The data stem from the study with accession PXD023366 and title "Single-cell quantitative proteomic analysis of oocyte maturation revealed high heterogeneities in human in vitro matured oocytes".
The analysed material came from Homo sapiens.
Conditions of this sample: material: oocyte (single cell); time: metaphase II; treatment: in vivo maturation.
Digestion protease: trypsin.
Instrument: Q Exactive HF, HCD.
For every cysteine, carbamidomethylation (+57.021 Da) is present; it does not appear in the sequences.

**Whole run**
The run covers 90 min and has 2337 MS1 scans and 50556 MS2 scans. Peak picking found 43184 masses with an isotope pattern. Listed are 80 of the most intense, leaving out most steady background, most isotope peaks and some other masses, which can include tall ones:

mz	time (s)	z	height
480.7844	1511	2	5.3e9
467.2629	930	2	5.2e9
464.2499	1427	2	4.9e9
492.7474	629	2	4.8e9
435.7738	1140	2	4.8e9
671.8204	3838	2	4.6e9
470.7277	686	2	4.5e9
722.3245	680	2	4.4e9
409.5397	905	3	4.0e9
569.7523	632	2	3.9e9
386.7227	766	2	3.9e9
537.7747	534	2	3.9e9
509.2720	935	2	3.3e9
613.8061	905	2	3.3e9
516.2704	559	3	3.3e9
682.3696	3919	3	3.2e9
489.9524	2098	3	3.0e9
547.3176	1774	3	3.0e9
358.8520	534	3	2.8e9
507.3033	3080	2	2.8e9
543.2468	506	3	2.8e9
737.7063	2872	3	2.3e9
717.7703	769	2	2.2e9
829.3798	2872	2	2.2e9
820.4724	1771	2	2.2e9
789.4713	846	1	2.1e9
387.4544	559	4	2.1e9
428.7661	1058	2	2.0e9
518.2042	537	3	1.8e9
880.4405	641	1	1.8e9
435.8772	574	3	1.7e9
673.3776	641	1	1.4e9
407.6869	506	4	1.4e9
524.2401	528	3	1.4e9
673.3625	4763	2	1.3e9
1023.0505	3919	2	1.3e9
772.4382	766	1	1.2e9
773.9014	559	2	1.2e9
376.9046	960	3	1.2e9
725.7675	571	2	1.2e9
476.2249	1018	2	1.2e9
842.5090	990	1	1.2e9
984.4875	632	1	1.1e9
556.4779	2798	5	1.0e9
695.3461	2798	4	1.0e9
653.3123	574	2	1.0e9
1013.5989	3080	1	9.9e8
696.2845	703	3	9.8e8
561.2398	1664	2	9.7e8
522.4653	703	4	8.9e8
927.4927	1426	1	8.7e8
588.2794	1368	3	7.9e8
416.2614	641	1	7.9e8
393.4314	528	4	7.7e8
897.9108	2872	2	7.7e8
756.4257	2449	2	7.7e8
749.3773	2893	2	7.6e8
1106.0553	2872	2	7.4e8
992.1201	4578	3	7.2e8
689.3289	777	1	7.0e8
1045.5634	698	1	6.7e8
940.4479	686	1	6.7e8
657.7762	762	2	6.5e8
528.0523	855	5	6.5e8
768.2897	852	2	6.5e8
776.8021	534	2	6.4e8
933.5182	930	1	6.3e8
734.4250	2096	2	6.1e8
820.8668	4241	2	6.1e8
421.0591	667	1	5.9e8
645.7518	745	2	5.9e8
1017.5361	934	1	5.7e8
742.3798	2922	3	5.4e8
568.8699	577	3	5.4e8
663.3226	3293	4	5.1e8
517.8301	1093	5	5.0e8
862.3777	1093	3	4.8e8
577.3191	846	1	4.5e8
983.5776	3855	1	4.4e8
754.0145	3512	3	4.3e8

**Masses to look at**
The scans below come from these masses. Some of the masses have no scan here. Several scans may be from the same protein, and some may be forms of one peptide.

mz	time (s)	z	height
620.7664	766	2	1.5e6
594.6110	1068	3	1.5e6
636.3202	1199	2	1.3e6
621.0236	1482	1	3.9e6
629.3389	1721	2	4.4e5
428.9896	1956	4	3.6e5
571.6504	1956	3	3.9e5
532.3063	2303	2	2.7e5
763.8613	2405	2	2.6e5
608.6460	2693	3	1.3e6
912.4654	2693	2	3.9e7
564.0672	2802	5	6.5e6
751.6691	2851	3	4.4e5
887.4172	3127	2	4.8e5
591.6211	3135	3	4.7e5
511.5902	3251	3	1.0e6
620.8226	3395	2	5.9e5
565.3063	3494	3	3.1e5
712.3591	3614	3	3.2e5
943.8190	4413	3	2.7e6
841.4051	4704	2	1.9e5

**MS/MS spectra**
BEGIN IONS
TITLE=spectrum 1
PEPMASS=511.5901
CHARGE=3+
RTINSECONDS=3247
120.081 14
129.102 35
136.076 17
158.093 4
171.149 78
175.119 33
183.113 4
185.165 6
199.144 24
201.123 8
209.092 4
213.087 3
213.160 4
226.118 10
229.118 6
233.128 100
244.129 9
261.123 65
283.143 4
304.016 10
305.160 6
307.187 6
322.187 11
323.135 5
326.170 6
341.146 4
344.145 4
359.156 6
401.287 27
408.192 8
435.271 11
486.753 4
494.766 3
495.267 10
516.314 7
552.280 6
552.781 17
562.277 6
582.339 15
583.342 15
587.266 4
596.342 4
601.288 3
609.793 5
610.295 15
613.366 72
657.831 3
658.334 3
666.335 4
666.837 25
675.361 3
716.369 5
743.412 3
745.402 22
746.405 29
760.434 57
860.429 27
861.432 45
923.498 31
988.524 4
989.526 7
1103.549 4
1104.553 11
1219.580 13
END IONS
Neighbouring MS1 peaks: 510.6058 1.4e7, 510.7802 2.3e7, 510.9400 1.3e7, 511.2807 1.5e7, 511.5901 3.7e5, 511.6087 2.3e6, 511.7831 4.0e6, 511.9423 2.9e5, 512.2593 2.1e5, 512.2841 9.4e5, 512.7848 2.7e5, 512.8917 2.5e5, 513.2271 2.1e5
Top candidate: IEDAGMQLLCGGLR
Match probability: 0.90
From: NACHT, LRR and PYD domains-containing protein 11 (NLRP11, P59045)
Peaks accounted for:
  175.119 y1+
  562.277 y5+
  675.361 y6+
  552.781 y10++
  158.093 y1-NH3+
  658.334 y6-NH3+
Looks chimeric with: VVLDDKDYFLFR, 3+, precursor 510.61. Ions: b2+ 199.144, y2+ 322.187, y3+ 435.271, y4+ 582.339, y5+ 745.402, y6+ 860.429, y7+ 988.524, y8+ 1103.549

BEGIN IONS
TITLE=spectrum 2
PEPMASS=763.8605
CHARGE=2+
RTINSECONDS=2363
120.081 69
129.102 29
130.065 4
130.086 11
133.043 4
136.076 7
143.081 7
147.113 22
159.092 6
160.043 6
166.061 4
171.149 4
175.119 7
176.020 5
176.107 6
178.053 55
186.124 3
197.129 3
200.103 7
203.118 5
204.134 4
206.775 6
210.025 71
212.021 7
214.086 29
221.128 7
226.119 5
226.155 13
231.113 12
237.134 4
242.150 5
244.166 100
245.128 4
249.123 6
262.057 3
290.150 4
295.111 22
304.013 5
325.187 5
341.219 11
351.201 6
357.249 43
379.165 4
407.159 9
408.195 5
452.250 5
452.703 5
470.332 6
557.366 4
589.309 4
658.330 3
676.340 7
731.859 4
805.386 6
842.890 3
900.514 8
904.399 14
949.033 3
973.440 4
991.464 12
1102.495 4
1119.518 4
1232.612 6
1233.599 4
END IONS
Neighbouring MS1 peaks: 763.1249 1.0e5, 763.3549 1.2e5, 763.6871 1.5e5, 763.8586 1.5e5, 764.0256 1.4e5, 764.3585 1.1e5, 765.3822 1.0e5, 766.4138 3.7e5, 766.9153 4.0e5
Top candidate: FM(+15.99)LQWESHTFGK
Match probability: 0.99
From: NACHT, LRR and PYD domains-containing protein 11 (NLRP11, P59045)
Peaks accounted for:
  147.113 y1+
  204.134 y2+
  351.201 y3+
  452.250 y4+
  589.309 y5+
  676.340 y6+
  805.386 y7+
  991.464 y8+
  1119.518 y9+
  1232.612 y10+
  295.111 b2+
  408.195 b3+
  129.102 y1-H2O+
  130.086 y1-NH3+
  186.124 y2-H2O+
  658.330 y6-H2O+
  1102.495 y9-NH3+
  231.113 b2-CH4SO+
  731.859 p-CH4SO++
  120.081 imm. F
  159.092 imm. W

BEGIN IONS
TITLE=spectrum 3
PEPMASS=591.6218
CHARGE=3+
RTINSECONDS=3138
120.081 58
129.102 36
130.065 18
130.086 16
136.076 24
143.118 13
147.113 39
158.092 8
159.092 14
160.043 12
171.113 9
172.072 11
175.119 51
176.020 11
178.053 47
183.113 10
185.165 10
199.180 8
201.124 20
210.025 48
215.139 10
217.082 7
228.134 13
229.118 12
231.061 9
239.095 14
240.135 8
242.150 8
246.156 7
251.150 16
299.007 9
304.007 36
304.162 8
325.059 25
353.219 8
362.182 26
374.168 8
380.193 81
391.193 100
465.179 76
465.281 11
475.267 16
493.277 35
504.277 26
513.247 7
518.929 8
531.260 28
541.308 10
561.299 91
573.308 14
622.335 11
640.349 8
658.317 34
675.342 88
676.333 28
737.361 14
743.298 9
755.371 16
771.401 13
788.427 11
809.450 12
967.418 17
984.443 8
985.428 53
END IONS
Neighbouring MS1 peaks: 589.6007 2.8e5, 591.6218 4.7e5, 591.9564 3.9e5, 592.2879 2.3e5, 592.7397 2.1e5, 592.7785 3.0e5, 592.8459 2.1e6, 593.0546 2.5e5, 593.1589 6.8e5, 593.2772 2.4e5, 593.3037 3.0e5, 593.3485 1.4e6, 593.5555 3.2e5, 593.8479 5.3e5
Top candidate: ELHIFDN(+0.98)DLNGISER
Match probability: 0.95
From: NACHT, LRR and PYD domains-containing protein 11 (NLRP11, P59045)
Peaks accounted for:
  175.119 y1+
  304.162 y2+
  391.193 y3+
  504.277 y4+
  561.299 y5+
  675.342 y6+
  788.427 y7+
  380.193 b3+
  493.277 b4+
  640.349 b5+
  755.371 b6+
  985.428 b8+
  158.092 y1-NH3+
  374.168 y3-NH3+
  658.317 y6-NH3+
  771.401 y7-NH3+
  362.182 b3-H2O+
  475.267 b4-H2O+
  622.335 b5-H2O+
  737.361 b6-H2O+
  967.418 b8-H2O+
  215.139 a2+
  465.281 a4+
  143.118 internal GI-CO
  171.113 internal GI
  172.072 internal NG
  183.113 internal IS-H2O
  201.124 internal IS
  217.082 internal SE
  228.134 internal LN
  229.118 internal DL
  231.061 internal DN(+0.98)
  251.150 internal LH
  513.247 internal HIFD
  120.081 imm. F

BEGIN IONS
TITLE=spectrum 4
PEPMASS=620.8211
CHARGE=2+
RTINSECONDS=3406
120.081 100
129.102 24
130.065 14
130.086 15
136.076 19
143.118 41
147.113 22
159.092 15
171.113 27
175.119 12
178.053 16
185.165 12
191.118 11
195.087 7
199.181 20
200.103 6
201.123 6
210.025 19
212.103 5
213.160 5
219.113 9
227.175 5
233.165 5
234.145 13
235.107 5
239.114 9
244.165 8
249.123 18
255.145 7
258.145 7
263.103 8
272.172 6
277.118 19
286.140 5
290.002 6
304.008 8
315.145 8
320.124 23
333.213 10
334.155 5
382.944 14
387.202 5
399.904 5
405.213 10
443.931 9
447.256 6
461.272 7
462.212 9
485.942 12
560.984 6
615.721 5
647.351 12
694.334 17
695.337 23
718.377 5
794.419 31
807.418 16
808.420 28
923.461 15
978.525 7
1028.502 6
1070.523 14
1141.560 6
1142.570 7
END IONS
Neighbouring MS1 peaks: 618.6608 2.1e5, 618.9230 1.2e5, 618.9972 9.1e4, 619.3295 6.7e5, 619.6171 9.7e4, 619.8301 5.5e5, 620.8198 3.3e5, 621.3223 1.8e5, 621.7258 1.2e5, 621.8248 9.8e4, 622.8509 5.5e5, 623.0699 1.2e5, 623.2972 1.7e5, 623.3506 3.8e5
Top candidate: VAFEFWQVSK
Match probability: 0.99
From: Low density lipoprotein receptor adapter protein 1 (LDLRAP1, Q5SW96)
Peaks accounted for:
  147.113 y1+
  234.145 y2+
  333.213 y3+
  461.272 y4+
  647.351 y5+
  794.419 y6+
  923.461 y7+
  1070.523 y8+
  1141.560 y9+
  171.113 b2+
  129.102 y1-H2O+
  130.086 y1-NH3+
  143.118 a2+
  462.212 internal FWQ
  120.081 imm. F
  159.092 imm. W
  1142.570 y9+ 13C

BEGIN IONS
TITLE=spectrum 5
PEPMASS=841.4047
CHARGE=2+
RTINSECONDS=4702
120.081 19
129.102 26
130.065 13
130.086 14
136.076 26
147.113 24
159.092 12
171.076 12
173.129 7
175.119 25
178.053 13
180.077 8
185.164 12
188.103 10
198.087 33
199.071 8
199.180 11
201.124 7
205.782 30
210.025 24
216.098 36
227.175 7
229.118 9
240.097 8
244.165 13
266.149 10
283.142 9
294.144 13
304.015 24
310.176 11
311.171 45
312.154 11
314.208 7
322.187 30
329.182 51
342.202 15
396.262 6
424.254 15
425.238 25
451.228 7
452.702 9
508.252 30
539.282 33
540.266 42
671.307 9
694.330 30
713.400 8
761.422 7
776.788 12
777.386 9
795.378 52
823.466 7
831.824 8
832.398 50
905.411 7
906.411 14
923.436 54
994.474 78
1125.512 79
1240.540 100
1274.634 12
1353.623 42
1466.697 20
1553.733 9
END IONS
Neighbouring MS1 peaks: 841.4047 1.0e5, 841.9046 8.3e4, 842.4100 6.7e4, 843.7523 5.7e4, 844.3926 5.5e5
Top candidate: QSLLDMAQTWGEFR
Match probability: 0.99
From: Branched-chain-amino-acid aminotransferase, mitochondrial (BCAT2, O15382)
Peaks accounted for:
  175.119 y1+
  322.187 y2+
  451.228 y3+
  508.252 y4+
  694.330 y5+
  795.378 y6+
  923.436 y7+
  994.474 y8+
  1125.512 y9+
  1240.540 y10+
  1353.623 y11+
  1466.697 y12+
  1553.733 y13+
  216.098 b2+
  329.182 b3+
  906.411 y7-NH3+
  198.087 b2-H2O+
  199.071 b2-NH3+
  311.171 b3-H2O+
  312.154 b3-NH3+
  424.254 b4-H2O+
  425.238 b4-NH3+
  539.282 b5-H2O+
  540.266 b5-NH3+
  671.307 b6-NH3+
  188.103 a2+
  832.398 p-H2O++
  173.129 internal SL-CO
  199.180 internal LL-CO
  201.124 internal SL
  227.175 internal LL
  229.118 internal LD
  314.208 internal SLL
  342.202 internal LLD
  120.081 imm. F
  159.092 imm. W

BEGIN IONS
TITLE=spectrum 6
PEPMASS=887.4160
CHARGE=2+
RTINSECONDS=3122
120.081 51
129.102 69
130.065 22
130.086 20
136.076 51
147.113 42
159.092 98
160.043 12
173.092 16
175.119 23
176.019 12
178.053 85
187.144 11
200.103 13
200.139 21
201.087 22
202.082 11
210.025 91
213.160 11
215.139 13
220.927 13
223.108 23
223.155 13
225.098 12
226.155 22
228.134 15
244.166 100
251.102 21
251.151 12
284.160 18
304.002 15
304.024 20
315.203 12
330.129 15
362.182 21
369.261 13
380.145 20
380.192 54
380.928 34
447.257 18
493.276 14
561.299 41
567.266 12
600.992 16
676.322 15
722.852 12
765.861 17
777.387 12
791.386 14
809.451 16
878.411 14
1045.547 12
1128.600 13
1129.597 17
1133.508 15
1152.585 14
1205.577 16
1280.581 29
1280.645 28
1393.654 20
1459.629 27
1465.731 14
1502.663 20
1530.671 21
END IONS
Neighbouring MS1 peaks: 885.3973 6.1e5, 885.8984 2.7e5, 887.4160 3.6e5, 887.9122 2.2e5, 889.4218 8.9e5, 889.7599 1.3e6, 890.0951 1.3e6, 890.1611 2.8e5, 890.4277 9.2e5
Top candidate: AEEYEFLTPVEEAPK + a sodium ion in place of a proton (+21.982 Da) (site open)
Match probability: 0.90
From: Rho GDP-dissociation inhibitor 1 (ARHGDIA, P52565)
Peaks accounted for:
  147.113 y1+
  244.166 y2+
  315.203 y3+
  791.386 y7+
  1152.585 y10+
  722.852 y12++
  201.087 b2+
  330.129 b3+
  1459.629 b12+
  1530.671 b13+
  129.102 y1-H2O+
  130.086 y1-NH3+
  226.155 y2-H2O+
  676.322 y6-H2O+
  173.092 a2+
  1502.663 a13+
  878.411 p-H2O++
  380.145 internal VEE(+21.98)
  120.081 imm. F
  136.076 imm. Y

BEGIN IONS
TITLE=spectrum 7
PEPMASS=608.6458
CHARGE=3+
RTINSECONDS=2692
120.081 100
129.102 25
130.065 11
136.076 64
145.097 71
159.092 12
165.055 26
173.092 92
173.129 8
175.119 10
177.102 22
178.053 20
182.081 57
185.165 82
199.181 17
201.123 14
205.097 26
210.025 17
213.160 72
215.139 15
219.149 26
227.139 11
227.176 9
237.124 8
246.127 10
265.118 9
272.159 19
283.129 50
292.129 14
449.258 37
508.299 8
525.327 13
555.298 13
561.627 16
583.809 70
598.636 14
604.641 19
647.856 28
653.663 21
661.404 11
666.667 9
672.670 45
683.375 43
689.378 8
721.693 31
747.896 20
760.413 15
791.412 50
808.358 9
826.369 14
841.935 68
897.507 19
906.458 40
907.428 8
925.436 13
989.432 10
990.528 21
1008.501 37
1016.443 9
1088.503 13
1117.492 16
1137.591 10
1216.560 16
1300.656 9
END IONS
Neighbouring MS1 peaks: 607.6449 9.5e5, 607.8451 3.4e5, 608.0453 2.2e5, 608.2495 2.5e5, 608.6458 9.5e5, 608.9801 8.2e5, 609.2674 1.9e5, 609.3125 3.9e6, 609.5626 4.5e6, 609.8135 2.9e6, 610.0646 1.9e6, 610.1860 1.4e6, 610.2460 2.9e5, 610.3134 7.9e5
Top candidate: LVVTGSGEHASVYQITY
Match probability: 0.90
From: Transducin-like enhancer protein 6 (TLE6, Q9H808)
Peaks accounted for:
  182.081 y1+
  283.129 y2+
  213.160 b2+
  1137.591 b12+
  1300.656 b13+
  265.118 y2-H2O+
  185.165 a2+
  136.076 imm. Y

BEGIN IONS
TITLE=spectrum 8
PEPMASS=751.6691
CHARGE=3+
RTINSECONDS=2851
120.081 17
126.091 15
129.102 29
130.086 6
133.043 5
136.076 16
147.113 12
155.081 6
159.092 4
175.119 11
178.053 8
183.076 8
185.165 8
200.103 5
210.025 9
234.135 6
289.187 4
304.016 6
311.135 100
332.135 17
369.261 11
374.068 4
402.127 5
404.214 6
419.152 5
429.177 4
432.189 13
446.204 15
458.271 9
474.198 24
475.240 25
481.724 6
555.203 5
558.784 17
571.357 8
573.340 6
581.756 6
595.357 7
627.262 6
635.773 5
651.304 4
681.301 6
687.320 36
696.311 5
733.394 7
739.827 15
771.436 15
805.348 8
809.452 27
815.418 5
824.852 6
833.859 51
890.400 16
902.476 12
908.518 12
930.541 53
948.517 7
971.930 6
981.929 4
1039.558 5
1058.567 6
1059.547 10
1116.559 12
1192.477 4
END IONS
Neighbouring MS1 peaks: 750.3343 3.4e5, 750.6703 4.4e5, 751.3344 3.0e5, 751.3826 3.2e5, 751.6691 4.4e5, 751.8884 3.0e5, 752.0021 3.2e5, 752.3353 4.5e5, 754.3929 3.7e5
Top candidate: (-17.03)-QAQYLGMSCDGPFKPDHYR
Match probability: 0.99
From: Adenosylhomocysteinase (AHCY, P23526)
Peaks accounted for:
  175.119 y1+
  475.240 y3+
  687.320 y5+
  815.418 y6+
  1059.547 y8+
  1116.559 y9+
  558.784 y9++
  696.311 y11++
  739.827 y12++
  805.348 y13++
  833.859 y14++
  890.400 y15++
  971.930 y16++
  183.076 b2+
  311.135 b3+
  474.198 b4+
  824.852 y14-H2O++
  155.081 a2+
  446.204 a4+
  200.103 internal AQ
  120.081 imm. F
  133.043 imm. C(cam)
  136.076 imm. Y

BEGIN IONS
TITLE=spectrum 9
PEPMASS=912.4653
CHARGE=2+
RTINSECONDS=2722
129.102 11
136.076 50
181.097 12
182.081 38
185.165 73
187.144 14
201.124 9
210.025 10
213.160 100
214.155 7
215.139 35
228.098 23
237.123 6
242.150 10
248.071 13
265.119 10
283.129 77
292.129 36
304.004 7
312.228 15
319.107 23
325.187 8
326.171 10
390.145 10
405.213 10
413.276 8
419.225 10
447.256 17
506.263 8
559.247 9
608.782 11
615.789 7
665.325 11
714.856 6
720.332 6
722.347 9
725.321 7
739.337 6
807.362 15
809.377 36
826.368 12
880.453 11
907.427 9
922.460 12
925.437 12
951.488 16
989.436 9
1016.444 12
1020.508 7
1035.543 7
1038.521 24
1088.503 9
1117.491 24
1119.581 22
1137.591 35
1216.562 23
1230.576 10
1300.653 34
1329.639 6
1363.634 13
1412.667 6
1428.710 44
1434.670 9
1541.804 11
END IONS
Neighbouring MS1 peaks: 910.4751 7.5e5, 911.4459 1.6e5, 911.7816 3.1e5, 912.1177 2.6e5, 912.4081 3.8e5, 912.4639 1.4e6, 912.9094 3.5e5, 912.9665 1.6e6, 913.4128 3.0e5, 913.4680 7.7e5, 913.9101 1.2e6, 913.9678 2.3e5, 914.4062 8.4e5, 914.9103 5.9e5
The same neutral mass as scan 7, in a different charge state. The peaks in common include that scan's b2+, b12+, b13+, y1+ and y2+.
Top candidate: LVVTGSGEHASVYQITY
Match probability: 0.99
From: Transducin-like enhancer protein 6 (TLE6, Q9H808)
Peaks accounted for:
  182.081 y1+
  283.129 y2+
  213.160 b2+
  312.228 b3+
  413.276 b4+
  880.453 b9+
  951.488 b10+
  1038.521 b11+
  1137.591 b12+
  1300.653 b13+
  1428.710 b14+
  714.856 b14++
  1541.804 b15+
  265.119 y2-H2O+
  506.263 y4-H2O+
  1020.508 b11-H2O+
  1119.581 b12-H2O+
  185.165 a2+
  187.144 internal IT-CO
  201.124 internal VT
  214.155 internal QI-CO
  215.139 internal IT
  242.150 internal QI
  292.129 internal YQ
  405.213 internal YQI
  136.076 imm. Y

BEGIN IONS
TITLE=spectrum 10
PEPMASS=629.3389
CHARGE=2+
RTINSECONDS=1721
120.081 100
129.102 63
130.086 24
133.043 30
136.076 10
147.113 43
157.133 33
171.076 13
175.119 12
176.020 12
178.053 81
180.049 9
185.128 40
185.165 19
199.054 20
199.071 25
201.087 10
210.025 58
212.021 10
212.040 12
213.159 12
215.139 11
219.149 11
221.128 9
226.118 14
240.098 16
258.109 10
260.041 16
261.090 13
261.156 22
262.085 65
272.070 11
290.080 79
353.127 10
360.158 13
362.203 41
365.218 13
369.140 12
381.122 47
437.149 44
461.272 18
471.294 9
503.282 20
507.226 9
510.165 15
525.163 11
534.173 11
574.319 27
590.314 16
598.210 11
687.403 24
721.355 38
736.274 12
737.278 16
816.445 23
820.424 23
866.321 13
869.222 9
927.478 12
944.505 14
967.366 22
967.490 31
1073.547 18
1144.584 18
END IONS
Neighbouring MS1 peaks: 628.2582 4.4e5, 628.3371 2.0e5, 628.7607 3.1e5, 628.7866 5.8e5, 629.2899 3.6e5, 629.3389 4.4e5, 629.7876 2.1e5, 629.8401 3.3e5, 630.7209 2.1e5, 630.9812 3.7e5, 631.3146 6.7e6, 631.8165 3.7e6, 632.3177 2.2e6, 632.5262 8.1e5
Top candidate: IAEQELANLEK
Match probability: 0.99
From: Epithelial-stromal interaction protein 1 (EPSTI1, Q96J88)
Peaks accounted for:
  147.113 y1+
  503.282 y4+
  574.319 y5+
  687.403 y6+
  816.445 y7+
  944.505 y8+
  1073.547 y9+
  1144.584 y10+
  185.128 b2+
  129.102 y1-H2O+
  130.086 y1-NH3+
  927.478 y8-NH3+
  157.133 a2+
Looks chimeric with: CEFVMEVTNK, 2+, precursor 628.79. Ions: y2+ 261.156, b2+ 290.080, y3+ 362.203, b3+ 437.149, y4+ 461.272, y5+ 590.314, y6+ 721.355, y7+ 820.424, y8+ 967.490

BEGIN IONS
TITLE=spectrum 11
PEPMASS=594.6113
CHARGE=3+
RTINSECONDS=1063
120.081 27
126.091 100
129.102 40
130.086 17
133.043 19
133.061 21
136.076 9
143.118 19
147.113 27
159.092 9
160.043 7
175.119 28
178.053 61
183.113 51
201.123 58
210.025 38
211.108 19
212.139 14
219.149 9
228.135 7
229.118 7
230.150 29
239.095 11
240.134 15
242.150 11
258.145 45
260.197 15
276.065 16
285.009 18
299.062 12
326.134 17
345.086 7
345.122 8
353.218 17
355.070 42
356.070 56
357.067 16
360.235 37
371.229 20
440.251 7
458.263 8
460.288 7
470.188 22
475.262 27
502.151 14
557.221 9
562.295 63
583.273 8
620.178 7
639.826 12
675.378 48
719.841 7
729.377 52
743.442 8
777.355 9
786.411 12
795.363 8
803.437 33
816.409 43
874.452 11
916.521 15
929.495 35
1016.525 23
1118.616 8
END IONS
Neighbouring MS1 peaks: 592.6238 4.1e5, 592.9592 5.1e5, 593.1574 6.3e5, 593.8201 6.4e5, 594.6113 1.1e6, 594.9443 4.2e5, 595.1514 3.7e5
Top candidate: EVDCCTTLQLSN(+0.98)GKR
Match probability: 0.99
From: NACHT, LRR and PYD domains-containing protein 11 (NLRP11, P59045)
Peaks accounted for:
  175.119 y1+
  360.235 y3+
  475.262 y4+
  562.295 y5+
  675.378 y6+
  803.437 y7+
  916.521 y8+
  1118.616 y10+
  639.826 y11++
  719.841 y12++
  777.355 y13++
  229.118 b2+
  786.411 y7-NH3+
  211.108 b2-H2O+
  326.134 b3-H2O+
  201.123 a2+
  133.043 imm. C(cam)

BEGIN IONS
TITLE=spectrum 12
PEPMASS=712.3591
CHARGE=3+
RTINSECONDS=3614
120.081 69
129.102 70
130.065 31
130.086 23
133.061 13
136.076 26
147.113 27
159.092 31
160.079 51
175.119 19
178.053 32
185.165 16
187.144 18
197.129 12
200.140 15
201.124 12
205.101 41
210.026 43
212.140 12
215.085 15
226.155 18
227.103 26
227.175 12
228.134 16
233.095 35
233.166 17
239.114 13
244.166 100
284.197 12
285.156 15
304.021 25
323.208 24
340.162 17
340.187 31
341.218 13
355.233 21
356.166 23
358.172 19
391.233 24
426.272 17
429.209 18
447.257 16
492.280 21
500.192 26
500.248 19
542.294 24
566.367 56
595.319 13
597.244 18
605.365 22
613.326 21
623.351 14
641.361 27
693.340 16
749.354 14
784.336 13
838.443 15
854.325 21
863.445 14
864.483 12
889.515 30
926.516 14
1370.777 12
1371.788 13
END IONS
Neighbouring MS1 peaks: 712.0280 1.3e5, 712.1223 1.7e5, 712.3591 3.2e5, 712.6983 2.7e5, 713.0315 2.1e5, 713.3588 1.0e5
Top candidate: MTLDLKDENDAGNLITFPK
Match probability: 0.90
From: Serine/threonine-protein kinase 31 (STK31, Q9BXU1)
Peaks accounted for:
  147.113 y1+
  244.166 y2+
  391.233 y3+
  492.280 y4+
  605.365 y5+
  889.515 y8+
  595.319 y11++
  233.095 b2+
  129.102 y1-H2O+
  130.086 y1-NH3+
  226.155 y2-H2O+
  215.085 b2-H2O+
  205.101 a2+
  285.156 internal GNL
  341.218 internal NLI
  120.081 imm. F

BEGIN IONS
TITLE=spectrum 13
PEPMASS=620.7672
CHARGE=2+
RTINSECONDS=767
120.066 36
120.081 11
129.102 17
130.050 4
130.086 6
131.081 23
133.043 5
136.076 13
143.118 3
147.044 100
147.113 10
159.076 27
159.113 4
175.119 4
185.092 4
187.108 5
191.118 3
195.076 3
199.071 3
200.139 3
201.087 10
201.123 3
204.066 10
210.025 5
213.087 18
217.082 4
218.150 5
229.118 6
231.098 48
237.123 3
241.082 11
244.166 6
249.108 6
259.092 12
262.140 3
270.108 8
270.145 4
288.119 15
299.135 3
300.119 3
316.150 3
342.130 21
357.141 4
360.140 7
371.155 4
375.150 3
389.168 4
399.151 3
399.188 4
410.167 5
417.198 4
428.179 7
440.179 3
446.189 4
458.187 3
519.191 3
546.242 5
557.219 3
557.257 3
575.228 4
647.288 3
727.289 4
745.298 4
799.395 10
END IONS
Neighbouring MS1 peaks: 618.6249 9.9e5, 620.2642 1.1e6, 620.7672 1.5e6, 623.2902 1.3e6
Top candidate: EEAQVTPDSDK and a sodium ion in place of a proton (+21.982 Da), position not fixed by the fragments
Match probability: 0.50
From: Filamin-B (FLNB, O75369), if the peptide is right
Peaks accounted for:
  147.113 y1+
  371.155 y3+
  259.092 b2+
  458.187 b4+
  557.257 b5+
  129.102 y1-H2O+
  130.086 y1-NH3+
  241.082 b2-H2O+
  440.179 b4-H2O+
  231.098 a2+

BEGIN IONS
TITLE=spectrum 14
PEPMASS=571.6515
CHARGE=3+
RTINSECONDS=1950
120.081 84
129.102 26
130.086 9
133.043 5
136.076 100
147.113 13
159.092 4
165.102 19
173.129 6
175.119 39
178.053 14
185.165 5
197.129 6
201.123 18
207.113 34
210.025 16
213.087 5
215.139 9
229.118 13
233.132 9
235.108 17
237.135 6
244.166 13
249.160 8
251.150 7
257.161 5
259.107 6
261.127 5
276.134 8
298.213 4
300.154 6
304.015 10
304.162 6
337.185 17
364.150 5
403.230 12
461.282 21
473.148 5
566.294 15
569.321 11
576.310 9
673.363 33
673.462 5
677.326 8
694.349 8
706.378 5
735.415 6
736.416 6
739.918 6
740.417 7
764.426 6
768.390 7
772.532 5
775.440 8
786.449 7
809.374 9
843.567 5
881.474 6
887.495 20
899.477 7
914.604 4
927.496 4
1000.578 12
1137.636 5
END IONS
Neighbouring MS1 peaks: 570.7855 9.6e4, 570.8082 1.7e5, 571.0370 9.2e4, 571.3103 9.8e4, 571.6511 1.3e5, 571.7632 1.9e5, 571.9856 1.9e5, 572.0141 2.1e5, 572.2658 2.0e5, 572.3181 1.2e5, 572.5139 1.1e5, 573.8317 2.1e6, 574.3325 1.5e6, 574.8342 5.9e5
Top candidate: YAEIVHLTLPDGTKR
Match probability: 0.99
From: V-type proton ATPase subunit B, brain isoform (ATP6V1B2, P21281)
Peaks accounted for:
  175.119 y1+
  461.282 y4+
  673.363 y6+
  337.185 y6++
  786.449 y7+
  887.495 y8+
  1000.578 y9+
  739.918 y13++
  775.440 y14++
  235.108 b2+
  364.150 b3+
  927.496 b8+
  1137.636 b10+
  569.321 b10++
  207.113 a2+
  197.129 internal LT-H2O
  213.087 internal PD
  215.139 internal LT
  237.135 internal VH
  251.150 internal HL
  136.076 imm. Y
  740.417 y13++ 13C
Looks chimeric with: DLAAVLVVSKK, 2+, precursor 571.86. Ions: y1+ 147.113, b2+ 229.118, b3+ 300.154, y6+ 673.462, y7+ 772.532, y8+ 843.567, y9+ 914.604

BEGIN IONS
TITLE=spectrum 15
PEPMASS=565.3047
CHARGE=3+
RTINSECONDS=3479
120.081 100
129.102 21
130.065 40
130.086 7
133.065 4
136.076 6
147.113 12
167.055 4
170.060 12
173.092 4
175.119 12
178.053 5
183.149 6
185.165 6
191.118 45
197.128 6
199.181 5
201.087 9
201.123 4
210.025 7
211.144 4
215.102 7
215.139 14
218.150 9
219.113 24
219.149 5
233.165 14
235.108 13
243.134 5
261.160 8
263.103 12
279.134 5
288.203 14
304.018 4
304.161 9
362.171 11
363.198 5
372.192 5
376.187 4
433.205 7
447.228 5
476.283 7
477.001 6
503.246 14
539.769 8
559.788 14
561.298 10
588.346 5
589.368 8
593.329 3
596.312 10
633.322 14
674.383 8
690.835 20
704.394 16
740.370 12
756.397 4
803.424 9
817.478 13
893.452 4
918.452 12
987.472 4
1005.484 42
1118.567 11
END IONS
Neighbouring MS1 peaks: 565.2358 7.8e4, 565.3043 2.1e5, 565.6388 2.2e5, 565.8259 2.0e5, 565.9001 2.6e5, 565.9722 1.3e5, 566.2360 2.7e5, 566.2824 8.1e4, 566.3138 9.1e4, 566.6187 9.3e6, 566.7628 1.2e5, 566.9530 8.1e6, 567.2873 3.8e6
Top candidate: ELFLLGQHYVFEAK
Match probability: 0.99
From: KIF-binding protein (KIFBP, Q96EK5)
Peaks accounted for:
  147.113 y1+
  218.150 y2+
  593.329 y5+
  756.397 y6+
  893.452 y7+
  447.228 y7++
  539.769 y9++
  596.312 y10++
  243.134 b2+
  129.102 y1-H2O+
  130.086 y1-NH3+
  201.123 y2-NH3+
  372.192 b3-H2O+
  215.139 a2+
  376.187 internal VFE
  120.081 imm. F
  136.076 imm. Y

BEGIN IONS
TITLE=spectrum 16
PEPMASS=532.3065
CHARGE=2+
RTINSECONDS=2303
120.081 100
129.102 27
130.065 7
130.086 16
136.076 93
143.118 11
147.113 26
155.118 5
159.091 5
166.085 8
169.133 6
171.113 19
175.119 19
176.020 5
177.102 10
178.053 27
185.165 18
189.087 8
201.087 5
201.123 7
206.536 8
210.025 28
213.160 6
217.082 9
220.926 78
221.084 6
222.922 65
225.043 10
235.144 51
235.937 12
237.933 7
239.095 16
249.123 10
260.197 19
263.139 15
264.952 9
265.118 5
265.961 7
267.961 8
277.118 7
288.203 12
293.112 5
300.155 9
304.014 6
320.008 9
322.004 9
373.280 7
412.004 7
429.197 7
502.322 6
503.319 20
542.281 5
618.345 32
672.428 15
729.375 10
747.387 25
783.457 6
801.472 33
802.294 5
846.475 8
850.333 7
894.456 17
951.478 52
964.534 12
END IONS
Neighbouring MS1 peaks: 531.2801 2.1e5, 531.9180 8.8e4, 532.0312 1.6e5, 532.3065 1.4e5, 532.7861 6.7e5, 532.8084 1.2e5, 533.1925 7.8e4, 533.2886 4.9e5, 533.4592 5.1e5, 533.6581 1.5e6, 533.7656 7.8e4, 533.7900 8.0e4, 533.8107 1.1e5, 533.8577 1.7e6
Top candidate: VYEAVELLK
Match probability: 0.99
From: Gem-associated protein 5 (GEMIN5, Q8TEQ6)
Peaks accounted for:
  147.113 y1+
  260.197 y2+
  373.280 y3+
  502.322 y4+
  672.428 y6+
  801.472 y7+
  964.534 y8+
  263.139 b2+
  129.102 y1-H2O+
  130.086 y1-NH3+
  783.457 y7-H2O+
  235.144 a2+
  300.155 internal EAV
  429.197 internal EAVE
  136.076 imm. Y
Looks chimeric with: LGFEDGSVLK, 2+, precursor 532.79. Ions: b2+ 171.113, y5+ 503.319, y6+ 618.345, y7+ 747.387, y8+ 894.456, y9+ 951.478

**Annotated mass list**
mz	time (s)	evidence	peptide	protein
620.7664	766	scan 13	EEAQVTPDSDK with a sodium ion in place of a proton (+21.982 Da); the site is not settled (uncertain)	FLNB, if the peptide is right
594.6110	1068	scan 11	EVDCCTTLQLSN(+0.98)GKR	NLRP11
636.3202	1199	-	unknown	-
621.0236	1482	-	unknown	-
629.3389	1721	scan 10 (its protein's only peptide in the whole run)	IAEQELANLEK	EPSTI1 (rests on one peptide)
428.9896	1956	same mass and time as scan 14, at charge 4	YAEIVHLTLPDGTKR	ATP6V1B2
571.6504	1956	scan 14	YAEIVHLTLPDGTKR	ATP6V1B2
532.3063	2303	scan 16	VYEAVELLK	GEMIN5
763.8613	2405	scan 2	FM(+15.99)LQWESHTFGK	NLRP11
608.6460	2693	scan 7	LVVTGSGEHASVYQITY	TLE6
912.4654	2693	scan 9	LVVTGSGEHASVYQITY	TLE6
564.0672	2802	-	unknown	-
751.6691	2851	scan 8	(-17.03)-QAQYLGMSCDGPFKPDHYR	AHCY
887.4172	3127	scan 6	AEEYEFLTPVEEAPK with a sodium ion in place of a proton (+21.982 Da) (unlocalised)	ARHGDIA
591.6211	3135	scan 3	ELHIFDN(+0.98)DLNGISER	NLRP11
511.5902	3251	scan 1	IEDAGMQLLCGGLR	NLRP11
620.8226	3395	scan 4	VAFEFWQVSK	LDLRAP1
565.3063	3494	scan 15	ELFLLGQHYVFEAK	KIFBP
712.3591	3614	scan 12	MTLDLKDENDAGNLITFPK	STK31
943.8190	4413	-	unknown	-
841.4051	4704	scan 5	QSLLDMAQTWGEFR	BCAT2

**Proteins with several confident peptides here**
- Scans 1, 2, 3 and 11: 4 peptides of NACHT, LRR and PYD domains-containing protein 11 (NLRP11, P59045). These scans cover residues 104-115, 291-305, 637-651 and 872-885 of its 1033 residues.